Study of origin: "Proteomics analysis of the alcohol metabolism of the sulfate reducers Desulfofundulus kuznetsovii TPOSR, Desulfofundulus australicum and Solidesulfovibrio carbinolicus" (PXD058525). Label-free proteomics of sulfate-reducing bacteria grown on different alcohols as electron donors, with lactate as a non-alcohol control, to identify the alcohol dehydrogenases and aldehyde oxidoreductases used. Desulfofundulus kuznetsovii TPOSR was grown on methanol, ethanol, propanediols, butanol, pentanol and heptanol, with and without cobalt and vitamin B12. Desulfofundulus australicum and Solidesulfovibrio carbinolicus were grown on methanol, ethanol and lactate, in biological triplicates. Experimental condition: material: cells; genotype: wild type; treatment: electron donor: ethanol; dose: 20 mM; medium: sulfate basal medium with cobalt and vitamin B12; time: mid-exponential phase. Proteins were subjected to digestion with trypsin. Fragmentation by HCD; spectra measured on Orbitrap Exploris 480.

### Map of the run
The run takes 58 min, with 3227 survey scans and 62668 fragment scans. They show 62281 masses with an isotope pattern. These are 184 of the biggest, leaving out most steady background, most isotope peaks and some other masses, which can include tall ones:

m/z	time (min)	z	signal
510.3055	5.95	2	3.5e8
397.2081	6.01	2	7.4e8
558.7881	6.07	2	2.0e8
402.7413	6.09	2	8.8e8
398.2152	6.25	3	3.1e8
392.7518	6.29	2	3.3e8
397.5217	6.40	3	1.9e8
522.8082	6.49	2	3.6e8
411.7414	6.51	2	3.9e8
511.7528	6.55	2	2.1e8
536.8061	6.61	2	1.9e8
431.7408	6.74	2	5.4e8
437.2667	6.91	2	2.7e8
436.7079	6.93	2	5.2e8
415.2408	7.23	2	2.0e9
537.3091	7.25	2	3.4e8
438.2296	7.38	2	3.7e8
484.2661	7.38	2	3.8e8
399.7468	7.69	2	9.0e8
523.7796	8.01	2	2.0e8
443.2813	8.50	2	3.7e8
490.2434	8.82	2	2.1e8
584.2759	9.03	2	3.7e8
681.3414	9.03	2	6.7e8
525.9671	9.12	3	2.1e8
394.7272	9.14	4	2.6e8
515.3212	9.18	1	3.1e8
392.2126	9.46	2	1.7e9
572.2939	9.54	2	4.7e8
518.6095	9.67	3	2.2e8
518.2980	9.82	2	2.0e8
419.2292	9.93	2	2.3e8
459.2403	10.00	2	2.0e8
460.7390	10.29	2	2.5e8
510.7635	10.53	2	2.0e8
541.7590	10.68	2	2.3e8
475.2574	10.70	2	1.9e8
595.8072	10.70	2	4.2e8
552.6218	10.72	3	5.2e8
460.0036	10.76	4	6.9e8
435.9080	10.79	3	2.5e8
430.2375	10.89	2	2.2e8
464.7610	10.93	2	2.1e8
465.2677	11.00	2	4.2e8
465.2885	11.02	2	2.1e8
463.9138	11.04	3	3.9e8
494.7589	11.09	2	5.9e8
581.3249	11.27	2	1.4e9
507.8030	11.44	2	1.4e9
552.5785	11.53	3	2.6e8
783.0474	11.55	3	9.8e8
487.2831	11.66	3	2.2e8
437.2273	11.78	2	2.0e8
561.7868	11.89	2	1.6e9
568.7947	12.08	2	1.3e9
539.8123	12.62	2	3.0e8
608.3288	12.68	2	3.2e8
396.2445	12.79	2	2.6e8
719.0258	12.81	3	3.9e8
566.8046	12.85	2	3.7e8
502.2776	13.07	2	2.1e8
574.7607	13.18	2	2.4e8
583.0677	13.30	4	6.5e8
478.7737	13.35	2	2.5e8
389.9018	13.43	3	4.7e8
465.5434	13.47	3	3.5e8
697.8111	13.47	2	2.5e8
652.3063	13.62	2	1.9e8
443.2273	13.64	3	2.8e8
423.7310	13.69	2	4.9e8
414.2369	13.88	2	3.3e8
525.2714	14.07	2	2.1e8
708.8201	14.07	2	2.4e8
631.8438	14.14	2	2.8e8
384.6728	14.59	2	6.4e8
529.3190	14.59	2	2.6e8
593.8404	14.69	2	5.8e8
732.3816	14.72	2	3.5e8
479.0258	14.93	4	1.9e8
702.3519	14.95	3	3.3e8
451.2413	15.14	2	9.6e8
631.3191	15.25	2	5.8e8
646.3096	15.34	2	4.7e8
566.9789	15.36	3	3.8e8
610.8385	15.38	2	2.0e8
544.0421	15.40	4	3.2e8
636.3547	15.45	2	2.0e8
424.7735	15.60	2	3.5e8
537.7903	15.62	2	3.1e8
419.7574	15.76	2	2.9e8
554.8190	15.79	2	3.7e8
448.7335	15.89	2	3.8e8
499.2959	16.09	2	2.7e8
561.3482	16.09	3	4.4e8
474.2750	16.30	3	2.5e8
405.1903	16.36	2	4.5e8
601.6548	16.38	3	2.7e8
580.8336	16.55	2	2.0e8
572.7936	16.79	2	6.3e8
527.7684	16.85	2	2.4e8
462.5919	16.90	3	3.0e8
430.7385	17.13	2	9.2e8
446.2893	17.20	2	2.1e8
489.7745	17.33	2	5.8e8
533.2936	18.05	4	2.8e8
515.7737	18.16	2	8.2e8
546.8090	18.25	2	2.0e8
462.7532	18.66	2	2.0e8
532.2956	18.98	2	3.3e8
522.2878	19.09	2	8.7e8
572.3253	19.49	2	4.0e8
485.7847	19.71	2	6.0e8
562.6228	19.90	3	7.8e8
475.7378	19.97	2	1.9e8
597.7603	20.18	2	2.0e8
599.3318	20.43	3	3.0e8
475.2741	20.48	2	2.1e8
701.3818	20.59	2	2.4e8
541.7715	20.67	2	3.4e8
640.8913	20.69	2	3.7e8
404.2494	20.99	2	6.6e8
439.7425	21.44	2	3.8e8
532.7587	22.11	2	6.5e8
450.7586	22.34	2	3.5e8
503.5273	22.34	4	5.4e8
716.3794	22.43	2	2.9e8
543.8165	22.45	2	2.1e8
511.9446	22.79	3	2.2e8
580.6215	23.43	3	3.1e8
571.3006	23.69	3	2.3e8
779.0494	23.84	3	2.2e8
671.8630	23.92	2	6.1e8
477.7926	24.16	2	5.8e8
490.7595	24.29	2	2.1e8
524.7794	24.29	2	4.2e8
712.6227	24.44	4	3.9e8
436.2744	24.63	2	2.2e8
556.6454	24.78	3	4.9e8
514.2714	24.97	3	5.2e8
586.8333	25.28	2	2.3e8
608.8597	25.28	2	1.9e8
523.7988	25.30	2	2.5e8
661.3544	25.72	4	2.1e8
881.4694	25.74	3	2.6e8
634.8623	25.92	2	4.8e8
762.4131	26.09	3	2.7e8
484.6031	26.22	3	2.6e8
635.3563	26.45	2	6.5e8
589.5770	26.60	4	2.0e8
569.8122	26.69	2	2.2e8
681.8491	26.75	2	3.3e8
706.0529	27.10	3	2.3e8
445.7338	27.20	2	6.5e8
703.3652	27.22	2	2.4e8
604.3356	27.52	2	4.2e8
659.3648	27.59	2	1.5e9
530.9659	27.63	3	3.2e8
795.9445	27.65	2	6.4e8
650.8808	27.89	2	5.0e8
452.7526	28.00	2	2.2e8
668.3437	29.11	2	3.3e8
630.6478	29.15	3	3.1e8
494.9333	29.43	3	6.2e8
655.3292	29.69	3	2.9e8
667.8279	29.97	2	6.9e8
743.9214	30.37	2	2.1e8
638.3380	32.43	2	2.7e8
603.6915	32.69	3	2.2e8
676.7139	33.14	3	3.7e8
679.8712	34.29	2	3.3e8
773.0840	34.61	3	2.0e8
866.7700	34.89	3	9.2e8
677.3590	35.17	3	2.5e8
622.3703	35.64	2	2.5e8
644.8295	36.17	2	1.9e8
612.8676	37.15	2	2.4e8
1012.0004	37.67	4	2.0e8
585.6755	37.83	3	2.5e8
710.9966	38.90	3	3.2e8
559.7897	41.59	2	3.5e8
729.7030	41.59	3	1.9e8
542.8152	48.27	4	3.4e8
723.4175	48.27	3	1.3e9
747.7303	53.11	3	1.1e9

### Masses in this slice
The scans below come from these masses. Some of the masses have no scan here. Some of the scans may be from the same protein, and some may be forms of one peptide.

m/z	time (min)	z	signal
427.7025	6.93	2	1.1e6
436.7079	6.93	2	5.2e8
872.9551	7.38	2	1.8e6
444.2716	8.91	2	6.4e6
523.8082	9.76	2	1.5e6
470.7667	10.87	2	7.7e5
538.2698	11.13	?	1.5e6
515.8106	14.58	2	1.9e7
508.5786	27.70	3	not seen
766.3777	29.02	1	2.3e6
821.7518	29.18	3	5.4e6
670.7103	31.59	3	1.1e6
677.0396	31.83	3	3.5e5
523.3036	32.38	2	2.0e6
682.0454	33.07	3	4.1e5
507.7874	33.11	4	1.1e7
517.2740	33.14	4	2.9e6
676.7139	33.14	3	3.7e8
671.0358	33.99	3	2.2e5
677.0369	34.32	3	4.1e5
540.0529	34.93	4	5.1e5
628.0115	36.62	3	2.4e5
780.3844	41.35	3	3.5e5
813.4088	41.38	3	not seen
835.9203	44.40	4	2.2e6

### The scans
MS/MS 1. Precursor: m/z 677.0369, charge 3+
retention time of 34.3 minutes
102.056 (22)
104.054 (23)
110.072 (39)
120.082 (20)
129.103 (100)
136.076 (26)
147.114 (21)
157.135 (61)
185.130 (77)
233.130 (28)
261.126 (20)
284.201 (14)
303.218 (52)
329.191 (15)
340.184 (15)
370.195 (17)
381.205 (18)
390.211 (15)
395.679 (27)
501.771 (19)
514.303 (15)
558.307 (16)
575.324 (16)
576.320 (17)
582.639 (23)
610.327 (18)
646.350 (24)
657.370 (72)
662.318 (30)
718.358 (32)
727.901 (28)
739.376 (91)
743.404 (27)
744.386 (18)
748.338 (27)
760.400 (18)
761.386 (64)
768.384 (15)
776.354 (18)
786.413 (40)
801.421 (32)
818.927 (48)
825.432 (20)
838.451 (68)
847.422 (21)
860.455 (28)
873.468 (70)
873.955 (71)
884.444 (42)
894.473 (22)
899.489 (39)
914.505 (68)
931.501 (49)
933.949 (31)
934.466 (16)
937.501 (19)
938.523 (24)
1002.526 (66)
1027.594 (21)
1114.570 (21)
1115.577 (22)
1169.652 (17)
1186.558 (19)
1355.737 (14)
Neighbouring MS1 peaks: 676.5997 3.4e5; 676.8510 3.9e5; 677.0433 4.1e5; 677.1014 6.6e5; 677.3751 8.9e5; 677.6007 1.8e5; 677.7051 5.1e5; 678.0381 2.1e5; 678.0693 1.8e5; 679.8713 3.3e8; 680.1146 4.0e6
Peak identities: immonium E (102.056), immonium F (120.082), y2 (303.218), y9(2+) (501.771), b9(2+) (514.303), y10(2+) (558.307), b5 (575.324), b11-H2O(2+) (576.320), y5 (646.350), y13(2+) (727.901), y6 (761.386), b7 (801.421), y7 (860.455), y16(2+) (894.473), b8 (914.505), y8 (931.501), y9 (1002.526), b9 (1027.594), b11 (1169.652)
Matches:
1. KIGFEPELLAAVDEVN[Deamidated]KR (prob. 0.90)
Source protein: UDP-glucose 6-dehydrogenase (C3Y92_12650, A0A4P6I2H5, Solidesulfovibrio carbinolicus)

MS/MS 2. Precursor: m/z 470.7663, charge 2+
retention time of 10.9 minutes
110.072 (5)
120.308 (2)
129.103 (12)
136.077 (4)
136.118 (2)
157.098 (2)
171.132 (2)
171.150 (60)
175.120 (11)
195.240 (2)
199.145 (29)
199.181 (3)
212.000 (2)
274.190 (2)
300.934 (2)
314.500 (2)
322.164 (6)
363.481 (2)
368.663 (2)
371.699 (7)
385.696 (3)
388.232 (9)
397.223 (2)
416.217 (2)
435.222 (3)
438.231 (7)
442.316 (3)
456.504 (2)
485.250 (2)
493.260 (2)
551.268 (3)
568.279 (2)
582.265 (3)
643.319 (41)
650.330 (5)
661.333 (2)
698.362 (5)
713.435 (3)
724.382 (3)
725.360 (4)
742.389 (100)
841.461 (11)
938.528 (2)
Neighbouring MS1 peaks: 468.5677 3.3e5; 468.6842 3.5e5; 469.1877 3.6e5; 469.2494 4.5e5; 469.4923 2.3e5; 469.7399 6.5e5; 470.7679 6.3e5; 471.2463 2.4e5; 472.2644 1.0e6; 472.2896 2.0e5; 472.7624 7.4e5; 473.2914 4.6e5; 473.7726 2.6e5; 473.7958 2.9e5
Peak identities: int VG-CO (129.103), int VG (157.098), a2 (171.150), y1 (175.120), b2 (199.145), y2 (274.190), y6(2+) (322.164), y7(2+) (371.699), y3 (388.232), y4 (485.250), y5-H2O (568.279), y6 (643.319), y7-H2O (724.382), y7-NH3 (725.360), y7 (742.389), y8 (841.461)
Matches:
1. VVVGTD[Dehydrated]NVR (prob. 0.80)
2. VVVGT[Dehydrated]DNVR (prob. 0.10)
Source protein: UDP-glucose 6-dehydrogenase (C3Y92_12650, A0A4P6I2H5, Solidesulfovibrio carbinolicus)

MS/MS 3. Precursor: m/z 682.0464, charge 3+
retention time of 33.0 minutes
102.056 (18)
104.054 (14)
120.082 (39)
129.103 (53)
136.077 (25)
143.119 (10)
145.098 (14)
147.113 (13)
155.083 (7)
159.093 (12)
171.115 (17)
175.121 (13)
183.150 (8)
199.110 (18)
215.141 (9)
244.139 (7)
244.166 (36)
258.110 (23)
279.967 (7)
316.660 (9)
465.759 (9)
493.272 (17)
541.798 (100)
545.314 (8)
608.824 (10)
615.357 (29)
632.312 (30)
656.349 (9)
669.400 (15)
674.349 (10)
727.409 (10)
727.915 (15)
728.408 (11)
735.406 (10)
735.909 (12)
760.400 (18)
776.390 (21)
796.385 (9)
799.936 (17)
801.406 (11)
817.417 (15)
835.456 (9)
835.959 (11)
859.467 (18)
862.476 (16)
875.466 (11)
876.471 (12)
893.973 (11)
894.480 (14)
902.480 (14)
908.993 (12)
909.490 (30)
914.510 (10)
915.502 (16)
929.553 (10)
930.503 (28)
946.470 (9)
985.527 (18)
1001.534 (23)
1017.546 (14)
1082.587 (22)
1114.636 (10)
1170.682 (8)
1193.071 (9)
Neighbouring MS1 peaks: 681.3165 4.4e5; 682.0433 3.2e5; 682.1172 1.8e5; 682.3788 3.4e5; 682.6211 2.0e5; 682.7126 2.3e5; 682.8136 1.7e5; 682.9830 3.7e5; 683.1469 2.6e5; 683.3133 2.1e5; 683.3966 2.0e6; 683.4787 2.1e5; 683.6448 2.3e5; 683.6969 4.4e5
Peak identities: immonium E (102.056), immonium F (120.082), y1 (175.121), b8(2+) (465.759), y13(2+) (735.406), y13(2+) 13C (735.909), y6 (760.400), y14(2+) (799.936), b7 (817.417), y7 (859.467), b8 (930.503), y9 (1001.534), b10 (1114.636)
Matches:
1. KIGFEP[Oxidation]ELLAAVDEVNKR (prob. 0.65)
Source protein: UDP-glucose 6-dehydrogenase (C3Y92_12650, A0A4P6I2H5, Solidesulfovibrio carbinolicus), if the peptide is right

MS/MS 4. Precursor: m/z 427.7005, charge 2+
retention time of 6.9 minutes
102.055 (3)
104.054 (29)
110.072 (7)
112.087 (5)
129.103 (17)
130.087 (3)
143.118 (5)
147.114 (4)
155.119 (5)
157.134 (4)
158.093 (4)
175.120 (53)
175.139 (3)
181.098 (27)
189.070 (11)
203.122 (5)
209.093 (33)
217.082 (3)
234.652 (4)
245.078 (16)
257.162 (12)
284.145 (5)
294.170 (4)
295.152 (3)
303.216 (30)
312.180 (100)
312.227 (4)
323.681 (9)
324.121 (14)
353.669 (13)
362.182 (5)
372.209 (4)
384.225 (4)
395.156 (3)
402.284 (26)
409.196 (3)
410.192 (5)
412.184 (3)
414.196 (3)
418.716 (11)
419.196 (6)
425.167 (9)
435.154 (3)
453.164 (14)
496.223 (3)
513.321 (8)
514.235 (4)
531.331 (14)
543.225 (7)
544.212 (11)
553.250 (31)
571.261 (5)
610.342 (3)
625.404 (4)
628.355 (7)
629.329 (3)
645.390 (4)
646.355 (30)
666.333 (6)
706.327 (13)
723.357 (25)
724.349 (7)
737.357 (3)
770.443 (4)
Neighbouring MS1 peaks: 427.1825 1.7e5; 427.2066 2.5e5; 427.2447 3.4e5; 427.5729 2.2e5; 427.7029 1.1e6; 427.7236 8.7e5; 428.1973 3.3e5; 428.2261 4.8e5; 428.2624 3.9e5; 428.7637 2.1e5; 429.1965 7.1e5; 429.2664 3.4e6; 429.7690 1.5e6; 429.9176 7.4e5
Peak identities: no ion series assigned
Matches: none found

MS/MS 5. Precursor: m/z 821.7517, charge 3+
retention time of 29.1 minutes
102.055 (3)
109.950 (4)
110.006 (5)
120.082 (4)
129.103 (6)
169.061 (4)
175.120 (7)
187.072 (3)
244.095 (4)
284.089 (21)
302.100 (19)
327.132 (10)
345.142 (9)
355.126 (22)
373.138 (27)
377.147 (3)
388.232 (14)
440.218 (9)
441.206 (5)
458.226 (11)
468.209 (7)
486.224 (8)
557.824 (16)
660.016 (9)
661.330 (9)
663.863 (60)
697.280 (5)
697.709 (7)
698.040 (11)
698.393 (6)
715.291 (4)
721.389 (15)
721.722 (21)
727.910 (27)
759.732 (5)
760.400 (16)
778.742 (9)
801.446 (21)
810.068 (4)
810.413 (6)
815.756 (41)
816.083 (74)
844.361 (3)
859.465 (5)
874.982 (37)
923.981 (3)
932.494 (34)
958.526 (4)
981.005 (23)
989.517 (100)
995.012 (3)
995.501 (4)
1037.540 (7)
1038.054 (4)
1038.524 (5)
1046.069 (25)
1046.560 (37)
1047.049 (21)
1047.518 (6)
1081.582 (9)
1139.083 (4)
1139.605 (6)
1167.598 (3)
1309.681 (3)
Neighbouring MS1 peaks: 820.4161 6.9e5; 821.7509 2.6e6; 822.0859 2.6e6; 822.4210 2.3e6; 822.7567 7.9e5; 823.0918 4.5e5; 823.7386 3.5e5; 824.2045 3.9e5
Peak identities: a1 (102.055), immonium F (120.082), b2-H2O (169.061), y1 (175.120), b2 (187.072), int GDA (244.095), b3-H2O (284.089), b3 (302.100), a4 (345.142), b4-H2O (355.126), b4 (373.138), int NDF (377.147), y3 (388.232), a5 (458.226), b5-H2O (468.209), b5 (486.224), y10(2+) (557.824), y6 (661.330), y12(2+) (663.863), b7-H2O (697.280), b7 (715.291), y19(3+) (721.389), y19(3+) 13C (721.722), y13(2+) (727.910), y20(3+) (759.732), y7 (760.400), y21(3+) (778.742), y14(2+) (801.446), prec-H2O(3+) (815.756), prec-NH3(3+) (816.083), b8-H2O (844.361), y8 (859.465), y15(2+) (874.982), y16-NH3(2+) (923.981), y16(2+) (932.494), b18(2+) (981.005), y17(2+) (989.517), y18-NH3(2+) (1037.540), y18(2+) (1046.069), y19(2+) (1081.582), y20(2+) (1139.083), y21(2+) (1167.598), y12-NH3 (1309.681)
Matches:
1. EGDAINDFFKPDRVVVGTDNVR (prob. 0.99)
Source protein: UDP-glucose 6-dehydrogenase (C3Y92_12650, A0A4P6I2H5, Solidesulfovibrio carbinolicus)

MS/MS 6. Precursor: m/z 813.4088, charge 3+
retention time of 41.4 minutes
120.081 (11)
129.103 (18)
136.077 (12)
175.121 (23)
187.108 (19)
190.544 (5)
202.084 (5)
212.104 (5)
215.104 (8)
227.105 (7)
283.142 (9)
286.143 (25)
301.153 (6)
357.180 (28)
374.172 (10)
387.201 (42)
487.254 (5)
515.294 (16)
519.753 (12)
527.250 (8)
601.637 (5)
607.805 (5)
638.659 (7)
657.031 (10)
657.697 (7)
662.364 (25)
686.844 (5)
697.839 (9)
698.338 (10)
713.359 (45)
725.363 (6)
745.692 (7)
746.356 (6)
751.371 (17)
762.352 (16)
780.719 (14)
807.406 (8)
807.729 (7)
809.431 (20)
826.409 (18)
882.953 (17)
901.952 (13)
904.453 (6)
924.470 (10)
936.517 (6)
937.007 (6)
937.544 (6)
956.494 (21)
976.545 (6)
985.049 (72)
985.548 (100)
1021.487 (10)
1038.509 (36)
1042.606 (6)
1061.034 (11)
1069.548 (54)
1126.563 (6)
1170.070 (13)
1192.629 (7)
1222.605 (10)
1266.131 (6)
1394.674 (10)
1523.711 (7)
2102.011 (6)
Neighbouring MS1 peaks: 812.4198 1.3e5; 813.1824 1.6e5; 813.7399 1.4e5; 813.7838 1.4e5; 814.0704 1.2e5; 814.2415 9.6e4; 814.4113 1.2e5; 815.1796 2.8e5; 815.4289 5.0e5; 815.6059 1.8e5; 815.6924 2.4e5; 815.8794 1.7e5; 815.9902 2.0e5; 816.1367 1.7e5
Peak identities: immonium F (120.081), y1 (175.121), b2 (187.108), int SN (202.084), int NP (212.104), int PE (227.105), b3-H2O (283.142), b3 (301.153), int GDAI (357.180), int PEF (374.172), y3 (387.201), int PEFL (487.254), y4 (515.294), y8(2+) (519.753), b5 (527.250), y5 (662.364), y12(2+) (697.839), y12(2+) 13C (698.338), y18(3+) (713.359), y19(3+) (751.371), y13(2+) (762.352), prec-H2O(3+) (807.406), prec-NH3(3+) (807.729), y6 (809.431), y14(2+) (826.409), y15(2+) (882.953), y7 (924.470), y16(2+) (956.494), y8-NH3 (1021.487), y8 (1038.509), y18-NH3(2+) (1061.034), y18(2+) (1069.548), y19(2+) (1126.563), y20(2+) (1170.070), y10 (1222.605), y12 (1394.674), y13 (1523.711)
Matches:
1. VSNPEFLKEGDAINDFFKPDR (prob. 0.99)
Source protein: UDP-glucose 6-dehydrogenase (C3Y92_12650, A0A4P6I2H5, Solidesulfovibrio carbinolicus)

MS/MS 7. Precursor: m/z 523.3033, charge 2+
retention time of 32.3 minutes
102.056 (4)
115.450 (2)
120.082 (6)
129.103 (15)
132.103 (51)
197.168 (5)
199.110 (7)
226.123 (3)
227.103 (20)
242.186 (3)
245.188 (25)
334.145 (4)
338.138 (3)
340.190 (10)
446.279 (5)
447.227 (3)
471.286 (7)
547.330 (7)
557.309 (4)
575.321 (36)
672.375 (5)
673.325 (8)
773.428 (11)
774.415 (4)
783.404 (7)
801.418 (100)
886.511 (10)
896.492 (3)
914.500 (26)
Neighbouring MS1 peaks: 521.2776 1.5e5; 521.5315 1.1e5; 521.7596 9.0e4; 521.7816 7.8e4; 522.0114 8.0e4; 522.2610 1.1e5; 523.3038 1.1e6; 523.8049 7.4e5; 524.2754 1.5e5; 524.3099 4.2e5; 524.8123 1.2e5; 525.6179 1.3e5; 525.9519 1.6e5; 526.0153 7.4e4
Against scan 1, the neutral mass is about 983.50 Da lighter. The peaks in common include that scan's b5, b7 and b8.
Peak identities: immonium E (102.056), immonium F (120.082), y1 (132.103), int EP-CO (199.110), int EP (227.103), b2 (242.186), y2 (245.188), int PEL (340.190), b4 (446.279), int IGFE (447.227), y4 (471.286), a5 (547.330), b5-H2O (557.309), b5 (575.321), b6 (672.375), a7 (773.428), b7-H2O (783.404), b7 (801.418), a8 (886.511), b8-H2O (896.492), b8 (914.500)
Matches:
1. KIGFEPELL (prob. 0.99)
Source protein: UDP-glucose 6-dehydrogenase (C3Y92_12650, A0A4P6I2H5, Solidesulfovibrio carbinolicus)

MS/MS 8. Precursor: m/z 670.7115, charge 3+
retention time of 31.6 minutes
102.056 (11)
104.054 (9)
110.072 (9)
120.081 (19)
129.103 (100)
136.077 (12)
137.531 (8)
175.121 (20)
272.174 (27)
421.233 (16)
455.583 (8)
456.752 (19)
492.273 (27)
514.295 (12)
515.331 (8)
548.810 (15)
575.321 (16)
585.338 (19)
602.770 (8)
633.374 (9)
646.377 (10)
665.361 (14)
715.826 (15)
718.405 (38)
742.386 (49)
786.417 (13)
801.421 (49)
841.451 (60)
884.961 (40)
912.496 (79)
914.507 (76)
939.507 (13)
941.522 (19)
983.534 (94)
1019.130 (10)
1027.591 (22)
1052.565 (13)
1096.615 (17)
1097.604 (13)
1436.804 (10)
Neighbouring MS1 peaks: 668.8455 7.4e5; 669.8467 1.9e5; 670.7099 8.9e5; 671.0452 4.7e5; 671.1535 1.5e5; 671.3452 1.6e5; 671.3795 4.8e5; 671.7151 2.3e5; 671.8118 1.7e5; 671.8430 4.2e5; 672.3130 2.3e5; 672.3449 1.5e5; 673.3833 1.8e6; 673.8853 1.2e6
Compared with scan 1, this peptide measures about 18.98 Da lighter. Recurring here: scan 1's b5, b7, b8, b9 and b9(2+). Shifted by that mass, divided by the ion's charge: scan 1's y9 to 983.534, y9(2+) to 492.273, y10(2+) to 548.810, y13(2+) to 718.405.
Peak identities: immonium E (102.056), immonium F (120.081), y1 (175.121), y7(2+) (421.233), y8(2+) (456.752), y9(2+) (492.273), b9(2+) (514.295), y10(2+) (548.810), b5 (575.321), b11(2+) (585.338), y13(2+) (718.405), y6 (742.386), b7 (801.421), y7 (841.451), y16(2+) (884.961), y8 (912.496), b8 (914.507), y17(2+) (941.522), y9 (983.534), b9 (1027.591), y10 (1096.615)
Matches:
1. KIGFEPELLAAVD[Dehydrated]EVNKR (prob. 0.65)
2. KIGFEPELLAAVDE[Dehydrated]VNKR (prob. 0.20)
Source protein: UDP-glucose 6-dehydrogenase (C3Y92_12650, A0A4P6I2H5, Solidesulfovibrio carbinolicus)

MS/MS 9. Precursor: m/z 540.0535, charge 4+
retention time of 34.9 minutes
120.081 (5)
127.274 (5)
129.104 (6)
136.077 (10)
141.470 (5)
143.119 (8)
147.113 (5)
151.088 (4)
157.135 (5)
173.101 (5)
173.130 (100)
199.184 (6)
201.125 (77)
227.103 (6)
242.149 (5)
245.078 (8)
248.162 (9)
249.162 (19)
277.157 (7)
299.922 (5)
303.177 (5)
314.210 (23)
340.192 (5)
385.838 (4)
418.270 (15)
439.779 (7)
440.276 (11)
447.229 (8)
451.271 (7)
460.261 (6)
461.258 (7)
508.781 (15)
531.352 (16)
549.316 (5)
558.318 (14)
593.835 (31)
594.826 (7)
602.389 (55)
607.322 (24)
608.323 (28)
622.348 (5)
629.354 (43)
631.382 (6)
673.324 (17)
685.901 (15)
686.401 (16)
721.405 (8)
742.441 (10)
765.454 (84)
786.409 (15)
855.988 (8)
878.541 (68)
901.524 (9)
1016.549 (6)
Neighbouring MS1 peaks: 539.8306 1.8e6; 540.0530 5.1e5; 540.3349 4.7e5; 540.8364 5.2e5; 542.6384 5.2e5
Peak identities: immonium F (120.081), y1-H2O (129.104), a2 (143.119), y1 (147.113), int AAV (242.149), b4 (447.229), y7(2+) (451.271), y8(2+) (508.781), y9-H2O(2+) (549.316), y9(2+) (558.318), y10(2+) (593.835), y11(2+) (629.354), b6 (673.324), y12(2+) (685.901), y12(2+) 13C (686.401), y13(2+) (742.441), b7 (786.409), y7 (901.524), y8 (1016.549)
Matches:
1. IGFEPELLAAVDEVNKRQK at M+1 (prob. 0.99)
Source protein: UDP-glucose 6-dehydrogenase (C3Y92_12650, A0A4P6I2H5, Solidesulfovibrio carbinolicus)

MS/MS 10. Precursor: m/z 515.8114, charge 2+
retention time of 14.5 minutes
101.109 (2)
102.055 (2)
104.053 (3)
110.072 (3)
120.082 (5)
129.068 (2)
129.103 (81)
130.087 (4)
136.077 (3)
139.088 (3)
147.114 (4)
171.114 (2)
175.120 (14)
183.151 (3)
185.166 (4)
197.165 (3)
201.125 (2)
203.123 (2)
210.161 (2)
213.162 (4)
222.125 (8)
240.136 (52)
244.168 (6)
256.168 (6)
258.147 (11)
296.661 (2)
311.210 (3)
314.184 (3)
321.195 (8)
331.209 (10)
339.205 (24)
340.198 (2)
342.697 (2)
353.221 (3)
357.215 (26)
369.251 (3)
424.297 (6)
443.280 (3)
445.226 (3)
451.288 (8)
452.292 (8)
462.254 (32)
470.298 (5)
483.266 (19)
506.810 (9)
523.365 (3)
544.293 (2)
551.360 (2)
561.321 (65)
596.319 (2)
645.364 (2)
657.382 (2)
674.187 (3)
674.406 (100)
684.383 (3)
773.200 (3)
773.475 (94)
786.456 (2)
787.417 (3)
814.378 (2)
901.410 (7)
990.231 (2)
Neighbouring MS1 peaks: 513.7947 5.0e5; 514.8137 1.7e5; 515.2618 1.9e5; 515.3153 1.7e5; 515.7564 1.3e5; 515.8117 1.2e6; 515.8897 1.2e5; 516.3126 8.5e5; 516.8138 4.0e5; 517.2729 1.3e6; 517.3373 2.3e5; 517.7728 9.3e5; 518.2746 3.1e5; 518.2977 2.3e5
Peak identities: immonium K (101.109), a1 (102.055), immonium M (104.053), y1 (175.120), int VI-CO (185.166), int VI (213.162), b2-H2O (240.136), b2 (258.147), y3-NH3 (314.184), y3 (331.209), b3-H2O (339.205), b3 (357.215), y4-NH3 (445.226), y8(2+) (451.288), b4-H2O (452.292), y4 (462.254), b4 (470.298), prec-H2O(2+) (506.810), y5-NH3 (544.293), b5-H2O (551.360), y5 (561.321), y6-NH3 (657.382), y6 (674.406), y7 (773.475)
Matches:
1. EKVIVMGVR (prob. 0.99)
Source protein: UDP-glucose 6-dehydrogenase (C3Y92_12650, A0A4P6I2H5, Solidesulfovibrio carbinolicus)

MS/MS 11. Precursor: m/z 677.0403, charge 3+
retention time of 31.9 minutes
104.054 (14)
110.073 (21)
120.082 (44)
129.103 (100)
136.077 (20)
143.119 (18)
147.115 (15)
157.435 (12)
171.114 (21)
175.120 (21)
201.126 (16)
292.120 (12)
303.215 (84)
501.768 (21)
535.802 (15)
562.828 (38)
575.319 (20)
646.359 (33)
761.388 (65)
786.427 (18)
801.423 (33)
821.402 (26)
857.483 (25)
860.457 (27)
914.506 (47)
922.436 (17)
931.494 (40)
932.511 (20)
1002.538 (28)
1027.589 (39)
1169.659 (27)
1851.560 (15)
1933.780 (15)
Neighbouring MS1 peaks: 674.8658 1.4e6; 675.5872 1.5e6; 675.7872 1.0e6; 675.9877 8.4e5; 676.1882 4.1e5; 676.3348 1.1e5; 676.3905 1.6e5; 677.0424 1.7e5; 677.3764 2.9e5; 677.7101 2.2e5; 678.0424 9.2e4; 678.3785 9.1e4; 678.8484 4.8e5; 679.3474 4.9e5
Same precursor as scan 1, but 2 min earlier. Shared peaks include that scan's b11, y2, y5, y6, y7, y8, y9 and y9(2+).
Peak identities: immonium F (120.082), int IG-CO (143.119), int IG (171.114), y1 (175.120), y2 (303.215), y9(2+) (501.768), b5 (575.319), y5 (646.359), y6 (761.388), b7 (801.423), y7 (860.457), b8 (914.506), y8 (931.494), y9 (1002.538), b9 (1027.589), b11 (1169.659)
Matches:
1. KIGFEPELLAAVDEVN[Deamidated]KR (prob. 0.99)
Source protein: UDP-glucose 6-dehydrogenase (C3Y92_12650, A0A4P6I2H5, Solidesulfovibrio carbinolicus)

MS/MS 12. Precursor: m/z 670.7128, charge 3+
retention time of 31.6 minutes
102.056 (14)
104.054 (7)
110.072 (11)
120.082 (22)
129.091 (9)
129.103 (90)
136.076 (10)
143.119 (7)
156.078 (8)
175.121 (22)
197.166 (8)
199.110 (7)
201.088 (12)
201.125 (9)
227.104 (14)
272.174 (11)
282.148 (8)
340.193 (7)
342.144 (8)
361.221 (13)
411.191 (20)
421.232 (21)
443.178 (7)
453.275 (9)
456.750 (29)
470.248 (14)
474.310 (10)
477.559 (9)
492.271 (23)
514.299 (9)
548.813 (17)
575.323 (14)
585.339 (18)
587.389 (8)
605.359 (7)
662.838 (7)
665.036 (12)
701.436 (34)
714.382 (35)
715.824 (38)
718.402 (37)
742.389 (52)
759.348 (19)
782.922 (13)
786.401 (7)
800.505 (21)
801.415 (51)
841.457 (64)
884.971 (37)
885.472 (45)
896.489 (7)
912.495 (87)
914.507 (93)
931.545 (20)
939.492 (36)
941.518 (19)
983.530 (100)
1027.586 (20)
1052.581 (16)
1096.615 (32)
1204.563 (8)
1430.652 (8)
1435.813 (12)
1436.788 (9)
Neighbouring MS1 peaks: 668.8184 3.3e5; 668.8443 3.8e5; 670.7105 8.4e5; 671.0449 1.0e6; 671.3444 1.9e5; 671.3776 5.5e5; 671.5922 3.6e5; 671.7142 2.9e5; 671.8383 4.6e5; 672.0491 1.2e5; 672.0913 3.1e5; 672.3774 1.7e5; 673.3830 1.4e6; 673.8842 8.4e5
Relative to scan 1, the neutral mass is about 18.97 Da lighter. Recurring here: scan 1's b5, b7, b8, b9 and b9(2+). Shifted by that mass, divided by the ion's charge: that scan's y10(2+) to 548.813, y13(2+) to 718.402, y16(2+) to 884.971.
Peak identities: immonium E (102.056), immonium F (120.082), y1 (175.121), int EP-CO (199.110), int EP (227.104), y7(2+) (421.232), int PELL (453.275), y8(2+) (456.750), y9(2+) (492.271), b9(2+) (514.299), y10(2+) (548.813), b5 (575.323), b11(2+) (585.339), y11(2+) (605.359), prec-NH3(3+) (665.036), y13(2+) (718.402), y6 (742.389), y14(2+) (782.922), b7 (801.415), y7 (841.457), y16(2+) (884.971), y16(2+) 13C (885.472), b8-H2O (896.489), y8 (912.495), b8 (914.507), y17(2+) (941.518), y9 (983.530), b9 (1027.586), y10 (1096.615), y13 (1435.813)
Matches:
1. KIGFEPELLAAVD[Dehydrated]EVNKR (prob. 0.65)
2. KIGFEPELLAAVDE[Dehydrated]VNKR (prob. 0.20)
Source protein: UDP-glucose 6-dehydrogenase (C3Y92_12650, A0A4P6I2H5, Solidesulfovibrio carbinolicus)

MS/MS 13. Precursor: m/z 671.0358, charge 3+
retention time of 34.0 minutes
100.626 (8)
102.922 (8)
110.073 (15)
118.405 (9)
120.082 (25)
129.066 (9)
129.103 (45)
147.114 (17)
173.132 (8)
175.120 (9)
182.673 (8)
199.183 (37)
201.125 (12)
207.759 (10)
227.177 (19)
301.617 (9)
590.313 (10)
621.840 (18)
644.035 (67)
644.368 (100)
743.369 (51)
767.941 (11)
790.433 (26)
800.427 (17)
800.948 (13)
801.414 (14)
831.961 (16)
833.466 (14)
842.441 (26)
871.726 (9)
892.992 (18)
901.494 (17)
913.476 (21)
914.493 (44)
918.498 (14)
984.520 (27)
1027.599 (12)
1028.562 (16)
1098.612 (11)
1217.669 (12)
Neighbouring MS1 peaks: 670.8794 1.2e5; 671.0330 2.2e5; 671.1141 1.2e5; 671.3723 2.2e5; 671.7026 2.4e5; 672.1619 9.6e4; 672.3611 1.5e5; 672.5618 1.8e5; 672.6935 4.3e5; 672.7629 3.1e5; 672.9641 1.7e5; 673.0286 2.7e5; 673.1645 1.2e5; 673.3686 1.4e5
Peak identities: immonium F (120.082), y1 (175.120), y6 (743.369), b7 (801.414), y7 (842.441), y8 (913.476), b8 (914.493), y9 (984.520), b9 (1027.599), b10 (1098.612)
Matches:
1. KIGFEPELLAAVDEVN[Ammonia-loss]KR (prob. 0.35)
Source protein: UDP-glucose 6-dehydrogenase (C3Y92_12650, A0A4P6I2H5, Solidesulfovibrio carbinolicus), if the peptide is right

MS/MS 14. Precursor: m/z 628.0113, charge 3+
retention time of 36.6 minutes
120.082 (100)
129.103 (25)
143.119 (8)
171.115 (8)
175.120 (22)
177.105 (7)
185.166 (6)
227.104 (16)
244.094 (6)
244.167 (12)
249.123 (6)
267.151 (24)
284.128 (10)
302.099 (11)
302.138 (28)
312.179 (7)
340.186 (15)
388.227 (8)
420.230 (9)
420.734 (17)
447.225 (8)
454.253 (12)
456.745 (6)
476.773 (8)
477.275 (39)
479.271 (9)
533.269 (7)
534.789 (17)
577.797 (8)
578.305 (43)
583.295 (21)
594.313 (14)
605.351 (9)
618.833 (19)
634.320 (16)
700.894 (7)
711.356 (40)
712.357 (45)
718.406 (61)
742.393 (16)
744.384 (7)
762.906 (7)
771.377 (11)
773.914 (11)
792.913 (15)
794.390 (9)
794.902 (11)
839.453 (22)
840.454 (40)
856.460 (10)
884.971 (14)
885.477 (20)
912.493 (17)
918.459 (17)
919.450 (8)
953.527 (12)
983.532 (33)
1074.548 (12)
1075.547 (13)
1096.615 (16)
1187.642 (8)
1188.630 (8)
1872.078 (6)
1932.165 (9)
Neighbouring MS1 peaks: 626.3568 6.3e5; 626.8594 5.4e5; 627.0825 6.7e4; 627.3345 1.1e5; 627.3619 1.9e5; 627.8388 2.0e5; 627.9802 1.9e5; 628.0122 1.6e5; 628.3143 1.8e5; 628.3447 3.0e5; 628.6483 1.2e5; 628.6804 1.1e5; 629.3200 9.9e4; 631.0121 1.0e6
Peak identities: immonium F (120.082), a2 (143.119), b2 (171.115), y1 (175.120), int PEL (340.186), b4 (447.225), y8(2+) (456.745), y11(2+) (605.351), y13(2+) (718.406), y6 (742.393), y14-H2O(2+) (773.914), y15(2+) (856.460), y16(2+) (884.971), y16(2+) 13C (885.477), y8 (912.493), y9 (983.532), y10 (1096.615)
Matches:
1. IGFEPELLAAVD[Dehydrated]EVNKR (prob. 0.65)
2. IGFEPELLAAVDE[Dehydrated]VNKR (prob. 0.20)
Source protein: UDP-glucose 6-dehydrogenase (C3Y92_12650, A0A4P6I2H5, Solidesulfovibrio carbinolicus)

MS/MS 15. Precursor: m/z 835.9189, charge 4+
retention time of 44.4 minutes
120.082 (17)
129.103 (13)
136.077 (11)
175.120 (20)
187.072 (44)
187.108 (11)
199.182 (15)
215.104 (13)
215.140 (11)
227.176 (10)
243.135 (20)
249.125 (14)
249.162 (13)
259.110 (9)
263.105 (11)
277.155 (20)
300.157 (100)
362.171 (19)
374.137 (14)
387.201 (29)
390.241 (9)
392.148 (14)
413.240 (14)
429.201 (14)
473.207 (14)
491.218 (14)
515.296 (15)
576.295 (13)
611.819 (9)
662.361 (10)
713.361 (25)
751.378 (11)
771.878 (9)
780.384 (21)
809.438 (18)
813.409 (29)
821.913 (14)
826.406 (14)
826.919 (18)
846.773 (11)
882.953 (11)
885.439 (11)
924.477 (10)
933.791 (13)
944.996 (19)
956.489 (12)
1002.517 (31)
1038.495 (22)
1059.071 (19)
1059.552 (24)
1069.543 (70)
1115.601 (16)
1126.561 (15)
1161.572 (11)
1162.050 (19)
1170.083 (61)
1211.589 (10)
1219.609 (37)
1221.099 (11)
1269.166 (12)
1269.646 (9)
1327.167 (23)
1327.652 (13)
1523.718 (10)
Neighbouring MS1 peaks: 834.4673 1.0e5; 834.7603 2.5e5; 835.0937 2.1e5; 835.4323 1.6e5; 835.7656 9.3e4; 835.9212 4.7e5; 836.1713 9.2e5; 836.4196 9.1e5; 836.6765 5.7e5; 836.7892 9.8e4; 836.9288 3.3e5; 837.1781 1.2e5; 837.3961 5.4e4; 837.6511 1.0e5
Relative to scan 6, the neutral mass is about 902.44 Da heavier. Shared peaks include that scan's y14(2+), y15(2+), y16(2+), y18(2+), y18(3+), y19(2+), y19(3+) and y20(2+).
Peak identities: immonium F (120.082), y1 (175.120), b2 (187.072), int VS (187.108), int LI-CO (199.182), int DV (215.104), int EL-CO (215.140), int LI (227.176), int EL (243.135), int FD (263.105), b3 (300.157), int FDV (362.171), int EFD-H2O (374.137), y3 (387.201), int EFD (392.148), b4 (413.240), int EFDV (491.218), y4 (515.296), y9(2+) (576.295), y10(2+) (611.819), y5 (662.361), y18(3+) (713.361), y19(3+) (751.378), y20(3+) (780.384), y6 (809.438), y21(3+) (813.409), y14(2+) (826.406), y15(2+) (882.953), b8-H2O (885.439), y24(3+) (933.791), y16(2+) (956.489), b9 (1002.517), y8 (1038.495), y18(2+) (1069.543), y19(2+) (1126.561), y20-NH3(2+) (1161.572), y20(2+) (1170.083), y21(2+) (1219.609), y13 (1523.718)
Matches:
1. GELIEFDVVSNPEFLKEGDAINDFFKPDR (prob. 0.99)
Source protein: UDP-glucose 6-dehydrogenase (C3Y92_12650, A0A4P6I2H5, Solidesulfovibrio carbinolicus)

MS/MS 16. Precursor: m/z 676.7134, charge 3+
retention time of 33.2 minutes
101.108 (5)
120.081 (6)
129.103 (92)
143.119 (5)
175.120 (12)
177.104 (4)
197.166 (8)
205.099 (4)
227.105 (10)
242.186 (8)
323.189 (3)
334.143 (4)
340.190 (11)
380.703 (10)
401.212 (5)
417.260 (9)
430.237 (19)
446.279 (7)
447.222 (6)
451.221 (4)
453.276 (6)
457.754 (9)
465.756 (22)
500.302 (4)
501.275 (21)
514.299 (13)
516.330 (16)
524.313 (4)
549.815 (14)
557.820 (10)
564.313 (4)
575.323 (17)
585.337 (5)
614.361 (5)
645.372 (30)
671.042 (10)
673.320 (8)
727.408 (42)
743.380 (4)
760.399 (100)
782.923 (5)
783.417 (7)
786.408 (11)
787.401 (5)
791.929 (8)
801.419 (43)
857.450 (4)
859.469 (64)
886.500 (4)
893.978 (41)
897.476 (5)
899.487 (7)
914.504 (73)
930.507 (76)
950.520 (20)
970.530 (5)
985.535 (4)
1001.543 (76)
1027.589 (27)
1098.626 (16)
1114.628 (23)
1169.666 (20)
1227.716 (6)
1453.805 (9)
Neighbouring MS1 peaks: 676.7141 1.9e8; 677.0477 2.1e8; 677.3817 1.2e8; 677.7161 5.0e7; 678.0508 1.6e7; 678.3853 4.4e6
Compared with scan 1, this peptide measures about 0.97 Da lighter. Recurring here: scan 1's b5, b7, b8, b9, b9(2+) and b11. Shifted by that mass, divided by the ion's charge: scan 1's y5 to 645.372, y6 to 760.399, y7 to 859.469, y9 to 1001.543, y9(2+) to 501.275.
Peak identities: a1 (101.108), immonium F (120.081), y1 (175.120), int GF-CO (177.104), int GF (205.099), int EP (227.105), b2 (242.186), y5(2+) (323.189), int GFE (334.143), int PEL (340.190), y6(2+) (380.703), b7(2+) (401.212), y3 (417.260), y7(2+) (430.237), b4 (446.279), int PELL (453.276), b8(2+) (457.754), y8(2+) (465.756), y9(2+) (501.275), b9(2+) (514.299), y4 (516.330), int PELLA (524.313), b10(2+) (549.815), y10(2+) (557.820), b5 (575.323), b11(2+) (585.337), y11(2+) (614.361), y5 (645.372), prec-NH3(3+) (671.042), y13(2+) (727.408), y6-NH3 (743.380), y6 (760.399), y14-H2O(2+) (782.923), y14(2+) (791.929), b7 (801.419), y7 (859.469), y16(2+) (893.978), b8-NH3 (897.476), b8 (914.504), y8 (930.507), y17(2+) (950.520), y9 (1001.543), b9 (1027.589), b10 (1098.626), y10 (1114.628), b11 (1169.666), y11 (1227.716), y13 (1453.805)
Matches:
1. KIGFEPELLAAVDEVNKR (prob. 0.99)
Source protein: UDP-glucose 6-dehydrogenase (C3Y92_12650, A0A4P6I2H5, Solidesulfovibrio carbinolicus)

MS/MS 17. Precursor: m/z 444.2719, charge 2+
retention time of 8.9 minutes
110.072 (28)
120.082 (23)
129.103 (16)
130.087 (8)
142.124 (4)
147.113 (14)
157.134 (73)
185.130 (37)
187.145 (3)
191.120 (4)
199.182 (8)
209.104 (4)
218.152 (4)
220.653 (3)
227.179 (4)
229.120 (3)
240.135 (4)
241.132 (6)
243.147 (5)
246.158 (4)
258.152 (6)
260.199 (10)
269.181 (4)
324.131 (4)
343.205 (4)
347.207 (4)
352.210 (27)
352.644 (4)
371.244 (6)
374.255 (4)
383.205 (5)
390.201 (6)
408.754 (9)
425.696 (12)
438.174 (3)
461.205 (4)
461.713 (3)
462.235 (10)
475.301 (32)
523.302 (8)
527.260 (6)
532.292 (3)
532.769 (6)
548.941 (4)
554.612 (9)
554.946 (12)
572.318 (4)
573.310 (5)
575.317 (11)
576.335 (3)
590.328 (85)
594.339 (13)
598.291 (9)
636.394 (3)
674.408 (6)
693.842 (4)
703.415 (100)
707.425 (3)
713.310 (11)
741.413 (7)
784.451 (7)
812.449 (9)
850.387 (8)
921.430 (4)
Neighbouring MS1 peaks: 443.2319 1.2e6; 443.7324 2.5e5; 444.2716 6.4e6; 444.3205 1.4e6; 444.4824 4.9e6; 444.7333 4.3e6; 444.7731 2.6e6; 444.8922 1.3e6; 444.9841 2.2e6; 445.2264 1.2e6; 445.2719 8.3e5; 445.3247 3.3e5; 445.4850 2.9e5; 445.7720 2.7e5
Peak identities: y1-H2O (129.103), y1-NH3 (130.087), y1 (147.113), a2 (157.134), b2 (185.130), int LI-CO (199.182), int LI (227.179), int ID (229.120), y6-H2O(2+) (343.205), y6(2+) (352.210), y3 (374.255), y7(2+) (408.754), y4 (475.301), y5-H2O (572.318), y5 (590.328), y6 (703.415)
Matches:
1. ALIDTARK (prob. 0.99)
Source protein: UDP-glucose 6-dehydrogenase (C3Y92_12650, A0A4P6I2H5, Solidesulfovibrio carbinolicus)
Likely co-fragmented peptide: LTRPPAAFAHDAHNEK/4 at m/z 444.48, with b3 (371.244), y3 (390.201), y4 (527.260), b7 (707.425), y7 (850.387)

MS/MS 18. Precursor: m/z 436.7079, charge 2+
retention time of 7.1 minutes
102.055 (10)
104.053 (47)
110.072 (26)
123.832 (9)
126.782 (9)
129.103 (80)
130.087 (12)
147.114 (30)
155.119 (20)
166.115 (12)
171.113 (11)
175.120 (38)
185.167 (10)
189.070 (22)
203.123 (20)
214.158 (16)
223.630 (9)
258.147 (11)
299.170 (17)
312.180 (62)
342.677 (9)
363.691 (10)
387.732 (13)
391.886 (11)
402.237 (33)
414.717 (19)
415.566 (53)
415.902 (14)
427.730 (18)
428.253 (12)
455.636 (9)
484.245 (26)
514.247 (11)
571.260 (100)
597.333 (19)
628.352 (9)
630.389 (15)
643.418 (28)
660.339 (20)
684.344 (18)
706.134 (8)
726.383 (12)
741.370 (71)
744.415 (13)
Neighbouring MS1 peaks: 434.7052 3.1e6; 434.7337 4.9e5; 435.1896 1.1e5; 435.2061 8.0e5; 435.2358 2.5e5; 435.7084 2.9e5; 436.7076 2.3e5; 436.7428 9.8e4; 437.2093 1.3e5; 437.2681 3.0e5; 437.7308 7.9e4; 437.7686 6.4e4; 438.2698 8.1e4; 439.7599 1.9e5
Peak identities: immonium M (104.053), immonium H (110.072), y1 (175.120), b2 (189.070), int IGS (258.147), y2 (312.180), y6(2+) (342.677), y4 (514.247), y5 (571.260), y6 (684.344), y7 (741.370)
Matches:
1. MGIGSDHR (prob. 0.99)
Source protein: UDP-glucose 6-dehydrogenase (C3Y92_12650, A0A4P6I2H5, Solidesulfovibrio carbinolicus)

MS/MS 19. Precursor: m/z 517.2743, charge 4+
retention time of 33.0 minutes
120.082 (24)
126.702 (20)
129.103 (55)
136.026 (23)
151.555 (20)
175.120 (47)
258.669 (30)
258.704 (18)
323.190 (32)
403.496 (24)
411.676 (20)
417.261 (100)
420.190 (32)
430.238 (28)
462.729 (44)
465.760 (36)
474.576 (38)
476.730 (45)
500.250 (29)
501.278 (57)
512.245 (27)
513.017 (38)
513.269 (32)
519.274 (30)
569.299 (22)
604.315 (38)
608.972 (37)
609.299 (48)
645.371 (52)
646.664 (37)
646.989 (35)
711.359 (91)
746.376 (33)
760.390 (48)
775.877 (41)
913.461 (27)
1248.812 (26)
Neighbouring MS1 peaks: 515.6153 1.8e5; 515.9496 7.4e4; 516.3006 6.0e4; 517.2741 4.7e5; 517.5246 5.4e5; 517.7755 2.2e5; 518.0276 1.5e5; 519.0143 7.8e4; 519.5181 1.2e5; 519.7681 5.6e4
Against scan 16, this peptide measures about 37.95 Da heavier. Shared peaks include that scan's y1, y3, y5, y5(2+), y6, y7(2+), y8(2+) and y9(2+). Shifted by that mass, divided by the ion's charge: that scan's b7(2+) to 420.190, b8(2+) to 476.730, b11(2+) to 604.315, y13(2+) to 746.376.
Peak identities: immonium F (120.082), y1 (175.120), y4(2+) (258.669), y5(2+) (323.190), b7-NH3(2+) (411.676), y3 (417.261), b7(2+) (420.190), y7(2+) (430.238), y8(2+) (465.760), b8(2+) (476.730), y9(2+) (501.278), prec-NH3(4+) (513.017), prec-NH3(4+) 13C (513.269), b11(2+) (604.315), y16(3+) (608.972), y5 (645.371), y17(3+) (646.664), b13(2+) (711.359), y13(2+) (746.376), y6 (760.390), b14(2+) (775.877), y8-NH3 (913.461)
Matches:
1. KIGFEPELLAAVDEVNKR and a calcium ion in place of two protons (+37.947 Da), position not fixed by the fragments (prob. 0.90)
Source protein: UDP-glucose 6-dehydrogenase (C3Y92_12650, A0A4P6I2H5, Solidesulfovibrio carbinolicus)

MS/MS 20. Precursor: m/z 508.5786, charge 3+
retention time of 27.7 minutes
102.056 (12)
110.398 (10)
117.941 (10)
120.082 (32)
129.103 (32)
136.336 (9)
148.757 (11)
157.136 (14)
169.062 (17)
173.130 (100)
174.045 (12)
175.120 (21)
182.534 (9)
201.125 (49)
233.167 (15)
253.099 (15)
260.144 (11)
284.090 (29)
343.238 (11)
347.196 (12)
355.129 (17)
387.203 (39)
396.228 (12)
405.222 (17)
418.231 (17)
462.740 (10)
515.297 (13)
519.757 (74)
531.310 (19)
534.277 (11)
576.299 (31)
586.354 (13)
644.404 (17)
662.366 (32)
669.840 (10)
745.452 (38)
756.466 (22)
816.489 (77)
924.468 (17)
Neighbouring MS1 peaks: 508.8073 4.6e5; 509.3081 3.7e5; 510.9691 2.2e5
Against scan 6, this peptide measures about 914.49 Da lighter. The peaks in common include that scan's y1, y3, y4, y5, y7 and y8(2+).
Peak identities: a1 (102.056), immonium F (120.082), b2-H2O (169.062), y1 (175.120), b3-H2O (284.090), b4-H2O (355.129), y3 (387.203), y6(2+) (405.222), y7(2+) (462.740), y4 (515.297), y8(2+) (519.757), y9(2+) (576.299), y5 (662.366), y7 (924.468)
Matches:
1. EGDAINDFFKPDR (prob. 0.99)
Source protein: UDP-glucose 6-dehydrogenase (C3Y92_12650, A0A4P6I2H5, Solidesulfovibrio carbinolicus)

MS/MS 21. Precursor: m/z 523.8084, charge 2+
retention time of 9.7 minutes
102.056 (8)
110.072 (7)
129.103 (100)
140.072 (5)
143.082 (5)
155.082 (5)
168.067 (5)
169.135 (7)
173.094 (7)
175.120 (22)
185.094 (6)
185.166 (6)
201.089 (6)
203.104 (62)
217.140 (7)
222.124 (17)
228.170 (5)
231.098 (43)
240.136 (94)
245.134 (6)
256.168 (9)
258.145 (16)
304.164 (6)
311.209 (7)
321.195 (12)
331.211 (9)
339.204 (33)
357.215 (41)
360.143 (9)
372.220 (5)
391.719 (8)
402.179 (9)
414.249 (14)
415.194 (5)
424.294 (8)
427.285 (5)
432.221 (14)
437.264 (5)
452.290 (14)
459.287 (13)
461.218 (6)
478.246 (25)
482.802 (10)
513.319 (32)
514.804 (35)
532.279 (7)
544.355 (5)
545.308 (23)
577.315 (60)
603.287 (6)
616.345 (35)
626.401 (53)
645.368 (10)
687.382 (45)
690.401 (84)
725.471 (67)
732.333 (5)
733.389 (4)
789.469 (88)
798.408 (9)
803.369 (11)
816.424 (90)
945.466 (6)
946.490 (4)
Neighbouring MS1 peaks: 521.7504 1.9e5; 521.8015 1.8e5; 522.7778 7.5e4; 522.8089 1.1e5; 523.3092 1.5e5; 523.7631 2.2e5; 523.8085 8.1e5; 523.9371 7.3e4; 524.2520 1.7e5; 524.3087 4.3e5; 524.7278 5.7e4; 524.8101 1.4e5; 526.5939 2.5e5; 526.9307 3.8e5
Against scan 10, this peptide measures about 15.99 Da heavier. Shared peaks include scan 10's b2, b3, y1 and y3. Moved by the same mass, divided by the ion's charge: scan 10's y4 to 478.246, y5 to 577.315, y6 to 690.401, y7 to 789.469, y8(2+) to 459.287.
Peak identities: a1 (102.056), y1 (175.120), b2-H2O (240.136), b2 (258.145), y3 (331.211), b3-H2O (339.204), b3 (357.215), y4-CH4SO (414.249), y8-CH4SO(2+) (427.285), b4-H2O (452.290), y8(2+) (459.287), y4-NH3 (461.218), y4 (478.246), y5-CH4SO (513.319), prec-H2O(2+) (514.804), y5 (577.315), y6-CH4SO (626.401), y6 (690.401), y7-CH4SO (725.471), y7 (789.469)
Matches:
1. EKVIVM[Oxidation]GVR (prob. 0.99)
Source protein: UDP-glucose 6-dehydrogenase (C3Y92_12650, A0A4P6I2H5, Solidesulfovibrio carbinolicus)

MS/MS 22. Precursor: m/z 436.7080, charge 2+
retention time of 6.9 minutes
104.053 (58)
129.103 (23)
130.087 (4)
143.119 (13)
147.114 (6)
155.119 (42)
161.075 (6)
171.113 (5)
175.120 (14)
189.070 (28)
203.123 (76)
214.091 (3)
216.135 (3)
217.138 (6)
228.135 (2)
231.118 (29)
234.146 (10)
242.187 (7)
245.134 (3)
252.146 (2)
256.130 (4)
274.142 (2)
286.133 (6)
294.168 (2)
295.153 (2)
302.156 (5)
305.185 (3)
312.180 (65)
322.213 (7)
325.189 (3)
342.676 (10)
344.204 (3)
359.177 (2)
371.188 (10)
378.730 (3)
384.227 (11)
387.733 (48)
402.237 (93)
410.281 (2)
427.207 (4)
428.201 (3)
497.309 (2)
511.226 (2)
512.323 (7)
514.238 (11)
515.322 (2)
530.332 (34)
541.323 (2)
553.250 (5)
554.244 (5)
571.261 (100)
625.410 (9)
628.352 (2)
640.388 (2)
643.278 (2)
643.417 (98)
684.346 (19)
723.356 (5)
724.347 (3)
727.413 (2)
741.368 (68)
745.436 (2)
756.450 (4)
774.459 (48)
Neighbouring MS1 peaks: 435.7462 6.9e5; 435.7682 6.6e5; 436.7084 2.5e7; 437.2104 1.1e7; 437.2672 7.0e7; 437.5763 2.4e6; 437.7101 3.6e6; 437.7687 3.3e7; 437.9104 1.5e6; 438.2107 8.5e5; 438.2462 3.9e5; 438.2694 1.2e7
The same precursor as scan 18 and at about the same time. The peaks in common include scan 18's b2, y1, y2, y4, y5, y6, y6(2+) and y7.
Peak identities: immonium M (104.053), int GI-CO (143.119), a2 (161.075), int GI (171.113), y1 (175.120), b2 (189.070), int GIG (228.135), y5(2+) (286.133), y2-H2O (294.168), y2-NH3 (295.153), b3 (302.156), y2 (312.180), y6(2+) (342.676), b4 (359.177), y7(2+) (371.188), y3 (427.207), y4 (514.238), y5-H2O (553.250), y5 (571.261), y6 (684.346), y7-H2O (723.356), y7-NH3 (724.347), y7 (741.368)
Matches:
1. MGIGSDHR (prob. 0.99)
Source protein: UDP-glucose 6-dehydrogenase (C3Y92_12650, A0A4P6I2H5, Solidesulfovibrio carbinolicus)
Likely co-fragmented peptide: VMLKPASK/2 at m/z 437.27, with y1 (147.114), b2 (231.118), y2 (234.146), y3 (305.185), b3 (344.204), y4 (402.237), y5 (530.332), b6 (640.388), y6 (643.417), y7 (774.459)

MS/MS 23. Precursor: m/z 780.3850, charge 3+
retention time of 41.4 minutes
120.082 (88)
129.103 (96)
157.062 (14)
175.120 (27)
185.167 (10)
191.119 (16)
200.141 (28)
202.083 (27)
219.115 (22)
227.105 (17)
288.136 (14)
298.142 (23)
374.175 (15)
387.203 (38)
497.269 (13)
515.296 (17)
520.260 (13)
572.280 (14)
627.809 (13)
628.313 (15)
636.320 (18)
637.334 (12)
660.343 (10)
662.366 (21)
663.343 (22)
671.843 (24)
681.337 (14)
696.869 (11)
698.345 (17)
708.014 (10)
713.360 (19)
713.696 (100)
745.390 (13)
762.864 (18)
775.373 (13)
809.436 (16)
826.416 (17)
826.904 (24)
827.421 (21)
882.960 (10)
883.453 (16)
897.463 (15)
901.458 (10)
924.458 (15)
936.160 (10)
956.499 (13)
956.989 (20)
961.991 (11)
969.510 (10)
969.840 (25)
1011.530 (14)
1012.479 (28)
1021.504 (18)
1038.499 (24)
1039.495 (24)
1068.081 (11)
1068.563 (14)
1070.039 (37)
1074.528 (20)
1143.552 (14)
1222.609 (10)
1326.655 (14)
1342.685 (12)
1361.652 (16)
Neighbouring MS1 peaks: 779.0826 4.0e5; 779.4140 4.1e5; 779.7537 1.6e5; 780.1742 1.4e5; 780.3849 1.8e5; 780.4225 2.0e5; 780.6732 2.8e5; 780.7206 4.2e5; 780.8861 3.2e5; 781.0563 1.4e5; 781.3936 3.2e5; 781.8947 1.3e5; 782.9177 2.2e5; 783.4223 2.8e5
Compared with scan 6, this peptide measures about 99.07 Da lighter. Shared peaks include scan 6's y6, y7, y8, y10, y14(2+), y15(2+), y16(2+) and y18(3+). Moved by the same mass: scan 6's b3 to 202.083 (b2 here).
Peak identities: immonium F (120.082), y1 (175.120), b2 (202.083), int PEF (374.175), y3 (387.203), y4 (515.296), y5 (662.366), y18(3+) (713.360), y6 (809.436), y14(2+) (826.416), y15(2+) (882.960), y7 (924.458), y16(2+) (956.499), y17-NH3(2+) (1012.479), y8 (1038.499), y8 13C (1039.495), b19-NH3(2+) (1074.528), y10 (1222.609)
Matches:
1. SNPEFLKEGDAINDFFKPDR (prob. 0.99)
Source protein: UDP-glucose 6-dehydrogenase (C3Y92_12650, A0A4P6I2H5, Solidesulfovibrio carbinolicus)

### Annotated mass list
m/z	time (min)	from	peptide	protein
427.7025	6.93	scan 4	unknown	-
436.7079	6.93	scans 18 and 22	MGIGSDHR	UDP-glucose 6-dehydrogenase (A0A4P6I2H5)
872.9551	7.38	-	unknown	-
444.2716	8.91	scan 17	ALIDTARK	UDP-glucose 6-dehydrogenase (A0A4P6I2H5)
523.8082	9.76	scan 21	EKVIVM[Oxidation]GVR	UDP-glucose 6-dehydrogenase (A0A4P6I2H5)
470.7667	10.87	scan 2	VVVGTD[Dehydrated]NVR (site uncertain)	UDP-glucose 6-dehydrogenase (A0A4P6I2H5)
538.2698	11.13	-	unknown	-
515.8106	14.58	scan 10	EKVIVMGVR	UDP-glucose 6-dehydrogenase (A0A4P6I2H5)
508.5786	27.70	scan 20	EGDAINDFFKPDR	UDP-glucose 6-dehydrogenase (A0A4P6I2H5)
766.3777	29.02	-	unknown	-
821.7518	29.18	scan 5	EGDAINDFFKPDRVVVGTDNVR	UDP-glucose 6-dehydrogenase (A0A4P6I2H5)
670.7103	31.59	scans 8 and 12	KIGFEPELLAAVD[Dehydrated]EVNKR (site uncertain)	UDP-glucose 6-dehydrogenase (A0A4P6I2H5)
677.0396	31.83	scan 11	KIGFEPELLAAVDEVN[Deamidated]KR	UDP-glucose 6-dehydrogenase (A0A4P6I2H5)
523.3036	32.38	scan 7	KIGFEPELL	UDP-glucose 6-dehydrogenase (A0A4P6I2H5)
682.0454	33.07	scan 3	KIGFEP[Oxidation]ELLAAVDEVNKR (uncertain)	UDP-glucose 6-dehydrogenase (A0A4P6I2H5), if the peptide is right
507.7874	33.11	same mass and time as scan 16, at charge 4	KIGFEPELLAAVDEVNKR	UDP-glucose 6-dehydrogenase (A0A4P6I2H5)
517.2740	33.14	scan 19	KIGFEPELLAAVDEVNKR plus a calcium ion in place of two protons (+37.947 Da), site not determined	UDP-glucose 6-dehydrogenase (A0A4P6I2H5)
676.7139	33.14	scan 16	KIGFEPELLAAVDEVNKR	UDP-glucose 6-dehydrogenase (A0A4P6I2H5)
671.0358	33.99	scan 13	KIGFEPELLAAVDEVN[Ammonia-loss]KR (only a guess)	UDP-glucose 6-dehydrogenase (A0A4P6I2H5), if the peptide is right
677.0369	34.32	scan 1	KIGFEPELLAAVDEVN[Deamidated]KR	UDP-glucose 6-dehydrogenase (A0A4P6I2H5)
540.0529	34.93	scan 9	IGFEPELLAAVDEVNKRQK at M+1	UDP-glucose 6-dehydrogenase (A0A4P6I2H5)
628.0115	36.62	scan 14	IGFEPELLAAVD[Dehydrated]EVNKR (site uncertain)	UDP-glucose 6-dehydrogenase (A0A4P6I2H5)
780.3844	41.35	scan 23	SNPEFLKEGDAINDFFKPDR	UDP-glucose 6-dehydrogenase (A0A4P6I2H5)
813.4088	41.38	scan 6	VSNPEFLKEGDAINDFFKPDR	UDP-glucose 6-dehydrogenase (A0A4P6I2H5)
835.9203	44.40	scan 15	GELIEFDVVSNPEFLKEGDAINDFFKPDR	UDP-glucose 6-dehydrogenase (A0A4P6I2H5)

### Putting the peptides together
- Scans 1, 2, 5, 6, 7, 8, 9, 10, 11, 12, 14, 15, 16, 17, 18, 19, 20, 21, 22 and 23: 13 peptides of UDP-glucose 6-dehydrogenase (C3Y92_12650, A0A4P6I2H5, Solidesulfovibrio carbinolicus). These scans cover residues 142-179, 196-204, 243-250 and 273-299 of its 446 residues. Scans 3 and 13 may belong here too.